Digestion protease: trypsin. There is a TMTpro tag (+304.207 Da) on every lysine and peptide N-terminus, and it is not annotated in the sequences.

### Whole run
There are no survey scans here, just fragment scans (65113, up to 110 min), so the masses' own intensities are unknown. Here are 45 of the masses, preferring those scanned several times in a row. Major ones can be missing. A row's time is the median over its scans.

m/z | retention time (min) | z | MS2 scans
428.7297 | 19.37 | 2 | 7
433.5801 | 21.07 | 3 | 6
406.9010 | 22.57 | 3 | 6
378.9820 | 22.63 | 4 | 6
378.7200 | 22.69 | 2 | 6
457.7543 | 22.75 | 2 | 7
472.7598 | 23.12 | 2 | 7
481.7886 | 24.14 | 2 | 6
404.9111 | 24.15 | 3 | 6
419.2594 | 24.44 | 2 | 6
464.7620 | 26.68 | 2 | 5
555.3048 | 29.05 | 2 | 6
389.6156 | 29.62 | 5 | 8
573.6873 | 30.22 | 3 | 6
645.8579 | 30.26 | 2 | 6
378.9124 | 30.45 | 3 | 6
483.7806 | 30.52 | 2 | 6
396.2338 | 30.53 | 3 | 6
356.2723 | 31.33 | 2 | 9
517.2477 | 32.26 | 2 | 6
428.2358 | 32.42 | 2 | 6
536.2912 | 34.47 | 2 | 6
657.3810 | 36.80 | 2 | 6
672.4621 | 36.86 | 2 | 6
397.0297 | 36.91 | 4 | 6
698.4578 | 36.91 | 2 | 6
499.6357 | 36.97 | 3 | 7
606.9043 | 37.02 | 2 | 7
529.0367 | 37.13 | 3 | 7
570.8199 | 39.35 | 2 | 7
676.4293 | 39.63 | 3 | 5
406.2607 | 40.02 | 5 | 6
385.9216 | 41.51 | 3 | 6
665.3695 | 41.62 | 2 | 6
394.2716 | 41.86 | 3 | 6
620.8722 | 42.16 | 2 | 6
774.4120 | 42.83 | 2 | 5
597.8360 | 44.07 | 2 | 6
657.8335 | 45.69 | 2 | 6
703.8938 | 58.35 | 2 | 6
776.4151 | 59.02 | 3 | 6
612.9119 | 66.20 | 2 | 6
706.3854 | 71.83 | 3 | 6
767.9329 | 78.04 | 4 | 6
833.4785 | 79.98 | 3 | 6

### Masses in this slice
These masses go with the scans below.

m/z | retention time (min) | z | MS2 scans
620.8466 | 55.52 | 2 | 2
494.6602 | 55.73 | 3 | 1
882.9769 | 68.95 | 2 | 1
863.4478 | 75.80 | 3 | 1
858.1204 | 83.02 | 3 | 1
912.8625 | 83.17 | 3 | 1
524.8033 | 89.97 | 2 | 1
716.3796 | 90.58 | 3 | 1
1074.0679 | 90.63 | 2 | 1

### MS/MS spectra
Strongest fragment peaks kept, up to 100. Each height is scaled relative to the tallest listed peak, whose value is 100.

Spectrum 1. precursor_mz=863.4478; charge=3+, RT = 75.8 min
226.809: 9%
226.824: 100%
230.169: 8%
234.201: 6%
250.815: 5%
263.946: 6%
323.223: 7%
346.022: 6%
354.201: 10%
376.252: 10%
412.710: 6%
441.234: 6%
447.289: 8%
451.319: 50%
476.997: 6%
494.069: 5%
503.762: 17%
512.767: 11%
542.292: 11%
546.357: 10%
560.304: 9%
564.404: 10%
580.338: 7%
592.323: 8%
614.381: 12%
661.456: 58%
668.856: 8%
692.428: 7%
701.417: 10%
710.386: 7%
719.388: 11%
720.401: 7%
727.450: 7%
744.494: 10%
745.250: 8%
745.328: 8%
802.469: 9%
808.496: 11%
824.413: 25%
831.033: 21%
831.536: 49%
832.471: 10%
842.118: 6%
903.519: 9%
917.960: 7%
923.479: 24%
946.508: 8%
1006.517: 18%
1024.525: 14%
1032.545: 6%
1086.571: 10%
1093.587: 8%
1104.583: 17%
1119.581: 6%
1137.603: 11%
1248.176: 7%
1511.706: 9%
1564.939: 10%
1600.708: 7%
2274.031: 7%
Peptide: AGFEDVTLQAADEEM(ox)PLK
Conf.: near certain, 99%
Peaks accounted for:
y3: 661.46
y1: 451.32
b5: 824.41
b6: 923.48
b7-H2O: 1006.52
b7: 1024.53
b8: 1137.60
y4: 808.50
y4-CH4SO: 744.49
y2: 564.40
b1: 376.25
b3: 580.34
prec-CH4SO^3: 842.12

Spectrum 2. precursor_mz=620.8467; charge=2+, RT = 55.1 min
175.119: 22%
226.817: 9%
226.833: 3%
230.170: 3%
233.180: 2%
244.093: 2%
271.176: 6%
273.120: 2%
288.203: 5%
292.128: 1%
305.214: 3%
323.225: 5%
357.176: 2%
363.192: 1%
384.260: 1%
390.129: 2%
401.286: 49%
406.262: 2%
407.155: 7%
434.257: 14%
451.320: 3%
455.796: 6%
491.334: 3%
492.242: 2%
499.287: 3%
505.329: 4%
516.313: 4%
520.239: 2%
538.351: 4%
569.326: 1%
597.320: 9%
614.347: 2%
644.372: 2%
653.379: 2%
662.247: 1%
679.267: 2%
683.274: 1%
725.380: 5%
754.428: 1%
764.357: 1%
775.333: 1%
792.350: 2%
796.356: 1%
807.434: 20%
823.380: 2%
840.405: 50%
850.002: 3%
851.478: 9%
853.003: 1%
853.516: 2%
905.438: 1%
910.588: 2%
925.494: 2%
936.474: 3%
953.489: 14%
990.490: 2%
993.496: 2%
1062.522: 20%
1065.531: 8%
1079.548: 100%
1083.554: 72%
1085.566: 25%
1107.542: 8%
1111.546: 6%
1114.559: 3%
Peptide: EYQDIIR
Conf.: near certain, 99%
Peaks accounted for:
b4: 840.41
y3: 401.29
y1: 175.12
y6: 807.43
b1: 434.26
b5: 953.49
b2: 597.32
internal YQD: 407.16
y2-NH3: 271.18
b3: 725.38
y2: 288.20
y4: 516.31
y4-NH3: 499.29
cleaved tag: 305.21
y5: 644.37
internal YQDI: 520.24
internal QDI: 357.18
a1: 406.26
b4-NH3: 823.38
a5: 925.49
y3-NH3: 384.26
a2: 569.33

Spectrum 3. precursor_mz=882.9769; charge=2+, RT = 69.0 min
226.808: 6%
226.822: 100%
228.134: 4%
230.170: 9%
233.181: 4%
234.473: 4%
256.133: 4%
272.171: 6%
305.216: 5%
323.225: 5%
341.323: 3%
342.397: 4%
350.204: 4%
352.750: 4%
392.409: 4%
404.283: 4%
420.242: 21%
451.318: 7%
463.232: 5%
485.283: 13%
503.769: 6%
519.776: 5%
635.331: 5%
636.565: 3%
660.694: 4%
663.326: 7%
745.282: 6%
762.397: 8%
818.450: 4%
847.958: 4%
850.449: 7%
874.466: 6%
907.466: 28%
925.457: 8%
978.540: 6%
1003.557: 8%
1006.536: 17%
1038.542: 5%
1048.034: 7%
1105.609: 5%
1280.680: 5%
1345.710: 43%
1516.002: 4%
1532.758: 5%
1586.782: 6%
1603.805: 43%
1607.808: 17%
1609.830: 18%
Peptide: DNEVYLIEVNPR
Conf.: near certain, 99%
Peaks accounted for:
y11: 1345.71
b1: 420.24
y4: 485.28
b5: 925.46
y8: 1003.56
b4: 762.40
b3: 663.33
prec-NH3^2: 874.47
y2: 272.17
cleaved tag: 305.22
a3: 635.33
b6: 1038.54
b8: 1280.68

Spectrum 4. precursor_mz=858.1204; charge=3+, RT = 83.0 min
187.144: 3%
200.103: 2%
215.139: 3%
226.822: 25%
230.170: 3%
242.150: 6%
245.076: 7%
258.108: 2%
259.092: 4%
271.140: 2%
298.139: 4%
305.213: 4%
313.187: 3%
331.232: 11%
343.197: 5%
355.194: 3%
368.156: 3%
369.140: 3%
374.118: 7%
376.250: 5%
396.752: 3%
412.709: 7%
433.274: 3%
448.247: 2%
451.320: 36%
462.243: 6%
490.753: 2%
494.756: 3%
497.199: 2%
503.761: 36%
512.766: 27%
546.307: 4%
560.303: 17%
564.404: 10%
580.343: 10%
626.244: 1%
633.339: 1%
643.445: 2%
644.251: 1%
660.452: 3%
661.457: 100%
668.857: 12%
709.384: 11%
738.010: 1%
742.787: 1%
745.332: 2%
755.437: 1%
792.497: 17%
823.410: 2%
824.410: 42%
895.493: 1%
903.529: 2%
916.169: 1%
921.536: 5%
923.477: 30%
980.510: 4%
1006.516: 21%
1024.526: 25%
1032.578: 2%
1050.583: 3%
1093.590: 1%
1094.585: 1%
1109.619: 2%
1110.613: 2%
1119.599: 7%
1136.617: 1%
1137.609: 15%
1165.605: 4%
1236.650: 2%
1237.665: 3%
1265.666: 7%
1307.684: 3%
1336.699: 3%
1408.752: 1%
Compared with scan 1, this peptide measures about 15.98 Da lighter. The peaks in common include scan 1's b3, b5, b6, b7, b8, y1, y2 and y3. Moved by the same mass: scan 1's y4 to 792.50.
Peptide: AGFEDVTLQAADEEMPLK
Conf.: near certain, 99%
Peaks accounted for:
y3: 661.46
b5: 824.41
y1: 451.32
b6: 923.48
b7: 1024.53
b7-H2O: 1006.52
y4: 792.50
b8: 1137.61
b4: 709.38
y3^2: 331.23
b3: 580.34
y2: 564.40
b9: 1265.67
b8-H2O: 1119.60
internal DEE: 374.12
internal ED: 245.08
internal LQ: 242.15
y5: 921.54
b1: 376.25
internal TLQ: 343.20
y7: 1165.61
cleaved tag: 305.21
internal EE: 259.09
y6: 1050.58
internal TL: 215.14
internal TL-CO: 187.14
b10: 1336.70
internal LQA: 313.19
y4^2: 396.75
b2: 433.27
y9: 1307.68
internal QAA: 271.14
internal QA: 200.10
internal AAD: 258.11
y5-H2O: 903.53
y8: 1236.65
y3-H2O: 643.45
y6-H2O: 1032.58
a8 13C: 1110.61
a8: 1109.62

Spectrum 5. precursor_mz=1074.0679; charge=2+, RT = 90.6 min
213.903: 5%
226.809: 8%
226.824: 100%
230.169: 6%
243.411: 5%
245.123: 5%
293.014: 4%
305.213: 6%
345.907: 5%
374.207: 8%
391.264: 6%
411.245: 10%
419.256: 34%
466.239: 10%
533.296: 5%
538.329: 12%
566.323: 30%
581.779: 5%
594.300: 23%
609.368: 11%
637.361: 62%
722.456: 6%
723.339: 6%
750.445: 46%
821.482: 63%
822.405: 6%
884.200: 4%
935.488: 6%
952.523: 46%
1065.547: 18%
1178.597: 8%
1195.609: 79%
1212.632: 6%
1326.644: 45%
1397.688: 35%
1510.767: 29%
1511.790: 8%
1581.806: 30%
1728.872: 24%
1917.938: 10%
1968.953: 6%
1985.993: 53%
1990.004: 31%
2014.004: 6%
Peptide: NFALAMPYLVEQGFSR
Conf.: near certain, 99%
Peaks accounted for:
y10: 1195.61
b5: 821.48
b3: 637.36
b6: 952.52
b4: 750.45
y11: 1326.64
y12: 1397.69
b1: 419.26
y14: 1581.81
b2: 566.32
y13: 1510.77
y15: 1728.87
y5: 594.30
prec-NH3^2: 1065.55
a2: 538.33
a3: 609.37
y4: 466.24
internal PYL: 374.21
y6: 723.34
a1: 391.26
b8: 1212.63
y7: 822.41
y8: 935.49
cleaved tag: 305.21
y2-NH3: 245.12

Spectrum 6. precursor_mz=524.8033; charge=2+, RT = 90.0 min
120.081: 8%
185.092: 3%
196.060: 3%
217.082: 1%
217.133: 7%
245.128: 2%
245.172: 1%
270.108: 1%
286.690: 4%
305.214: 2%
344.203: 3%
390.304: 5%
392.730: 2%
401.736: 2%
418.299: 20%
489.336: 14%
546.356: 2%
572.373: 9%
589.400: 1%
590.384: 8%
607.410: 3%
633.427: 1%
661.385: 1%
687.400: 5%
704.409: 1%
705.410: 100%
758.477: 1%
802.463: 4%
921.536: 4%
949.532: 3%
Peptide: unidentified

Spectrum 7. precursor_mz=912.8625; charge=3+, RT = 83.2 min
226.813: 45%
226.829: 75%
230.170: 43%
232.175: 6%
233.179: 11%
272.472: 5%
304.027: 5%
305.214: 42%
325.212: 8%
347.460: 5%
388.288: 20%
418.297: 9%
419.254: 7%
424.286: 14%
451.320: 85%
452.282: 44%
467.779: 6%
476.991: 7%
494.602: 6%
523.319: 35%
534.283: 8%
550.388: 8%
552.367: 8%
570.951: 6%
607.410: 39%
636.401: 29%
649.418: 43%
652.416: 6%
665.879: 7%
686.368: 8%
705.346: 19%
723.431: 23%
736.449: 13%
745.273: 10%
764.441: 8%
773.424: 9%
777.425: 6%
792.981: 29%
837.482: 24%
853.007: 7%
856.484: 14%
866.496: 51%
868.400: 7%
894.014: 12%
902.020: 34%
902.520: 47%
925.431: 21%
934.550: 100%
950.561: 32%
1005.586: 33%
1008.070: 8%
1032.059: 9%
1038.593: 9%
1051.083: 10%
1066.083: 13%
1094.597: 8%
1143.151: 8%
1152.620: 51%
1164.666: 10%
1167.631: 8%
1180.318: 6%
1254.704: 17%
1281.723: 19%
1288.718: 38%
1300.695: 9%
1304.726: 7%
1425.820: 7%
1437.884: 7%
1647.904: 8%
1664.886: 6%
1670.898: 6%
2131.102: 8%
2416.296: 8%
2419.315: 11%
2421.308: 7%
Peptide: FALSNLSDFKAPTEGVK
Conf.: near certain, 99%
Peaks accounted for:
y6: 934.55
y1: 451.32
b10^2: 866.50
b8: 1152.62
b11^2 13C: 902.52
b1: 452.28
cleaved tag: 305.21
y3: 607.41
b2: 523.32
b11^2: 902.02
y7: 1005.59
b6: 950.56
b3: 636.40
y9^2: 792.98
b5: 837.48
b4: 723.43
a1: 424.29
y4: 736.45
y11^2: 894.01
y14^2: 1051.08
y2: 550.39
y16^2: 1143.15
y5^2: 419.25
y8: 1437.88
y6^2: 467.78

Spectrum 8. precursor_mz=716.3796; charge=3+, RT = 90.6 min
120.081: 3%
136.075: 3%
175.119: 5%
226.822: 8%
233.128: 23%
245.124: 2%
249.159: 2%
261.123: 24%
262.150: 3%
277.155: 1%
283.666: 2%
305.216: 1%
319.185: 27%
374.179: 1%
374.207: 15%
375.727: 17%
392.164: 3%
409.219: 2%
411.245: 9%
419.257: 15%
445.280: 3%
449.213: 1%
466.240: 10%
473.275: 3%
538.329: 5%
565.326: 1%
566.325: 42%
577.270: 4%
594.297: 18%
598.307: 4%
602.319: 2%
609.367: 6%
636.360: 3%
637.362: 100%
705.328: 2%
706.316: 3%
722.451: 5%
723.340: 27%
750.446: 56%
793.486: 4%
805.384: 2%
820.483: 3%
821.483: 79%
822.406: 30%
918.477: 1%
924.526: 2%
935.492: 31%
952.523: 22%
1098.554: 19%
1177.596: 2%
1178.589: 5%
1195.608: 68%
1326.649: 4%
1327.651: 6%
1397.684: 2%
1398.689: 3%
Same neutral mass as scan 5, at another charge and at about the same time. Recurring here: that scan's y4, y5, y6, y7, y8, y10, y11 and y12.
Peptide: NFALAMPYLVEQGFSR
Conf.: near certain, 99%
Peaks accounted for:
b3: 637.36
b5: 821.48
y10: 1195.61
b4: 750.45
b2: 566.33
y8: 935.49
y7: 822.41
y6: 723.34
internal PY: 261.12
internal PY-CO: 233.13
b6: 952.52
y9: 1098.55
y5: 594.30
internal PYL: 374.21
b1: 419.26
y4: 466.24
y11 13C: 1327.65
a3: 609.37
a4: 722.45
y10-NH3: 1178.59
y1: 175.12
a2: 538.33
y10^2: 598.31
a5: 793.49
y5-NH3: 577.27
y11: 1326.65
internal PYLV: 473.28
imm. F: 120.08
internal MPY: 392.16
imm. Y: 136.08
y2: 262.15
y12 13C: 1398.69
y6-NH3: 706.32
a6: 924.53
y12: 1397.68
y7-NH3: 805.38
y6-H2O: 705.33
y10-H2O: 1177.60
y3: 409.22
y2-NH3: 245.12
internal PYLVE: 602.32
internal YL-CO: 249.16
internal YL: 277.16
y4-NH3: 449.21
cleaved tag: 305.22

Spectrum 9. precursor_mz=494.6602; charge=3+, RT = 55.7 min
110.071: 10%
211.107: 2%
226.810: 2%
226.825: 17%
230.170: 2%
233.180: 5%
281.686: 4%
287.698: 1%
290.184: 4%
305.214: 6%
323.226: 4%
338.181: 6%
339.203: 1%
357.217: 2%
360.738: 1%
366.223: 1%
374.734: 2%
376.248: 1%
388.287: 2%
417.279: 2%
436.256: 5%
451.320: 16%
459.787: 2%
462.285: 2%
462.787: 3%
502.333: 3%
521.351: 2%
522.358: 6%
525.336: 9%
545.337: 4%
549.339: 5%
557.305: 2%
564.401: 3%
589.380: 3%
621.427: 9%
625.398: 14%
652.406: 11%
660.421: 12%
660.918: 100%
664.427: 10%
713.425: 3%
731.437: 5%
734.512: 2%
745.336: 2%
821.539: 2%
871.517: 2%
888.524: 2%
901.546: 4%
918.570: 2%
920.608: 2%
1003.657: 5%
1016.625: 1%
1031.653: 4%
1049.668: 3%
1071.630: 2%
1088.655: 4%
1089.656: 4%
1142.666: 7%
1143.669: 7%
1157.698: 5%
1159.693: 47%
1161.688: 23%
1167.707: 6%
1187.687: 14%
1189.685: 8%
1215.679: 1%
Peptide: TRVSLGLK
Conf.: very likely, 90%
Peaks accounted for:
y1: 451.32
y3: 621.43
cleaved tag: 305.21
b4-NH3: 731.44
a7: 1003.66
b6-NH3: 901.55
b2^2: 281.69
b7: 1031.65
b2-NH3: 545.34
y2: 564.40
b6^2: 459.79
b6: 918.57
y4: 734.51
y5: 821.54
y6: 920.61
b4^2: 374.73
b4-NH3^2: 366.22

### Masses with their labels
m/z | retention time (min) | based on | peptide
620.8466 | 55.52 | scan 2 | EYQDIIR
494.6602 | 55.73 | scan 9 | TRVSLGLK
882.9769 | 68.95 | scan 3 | DNEVYLIEVNPR
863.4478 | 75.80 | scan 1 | AGFEDVTLQAADEEM(ox)PLK
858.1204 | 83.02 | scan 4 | AGFEDVTLQAADEEMPLK
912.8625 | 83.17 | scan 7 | FALSNLSDFKAPTEGVK
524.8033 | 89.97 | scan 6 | not assigned
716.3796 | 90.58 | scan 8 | NFALAMPYLVEQGFSR
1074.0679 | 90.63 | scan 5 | NFALAMPYLVEQGFSR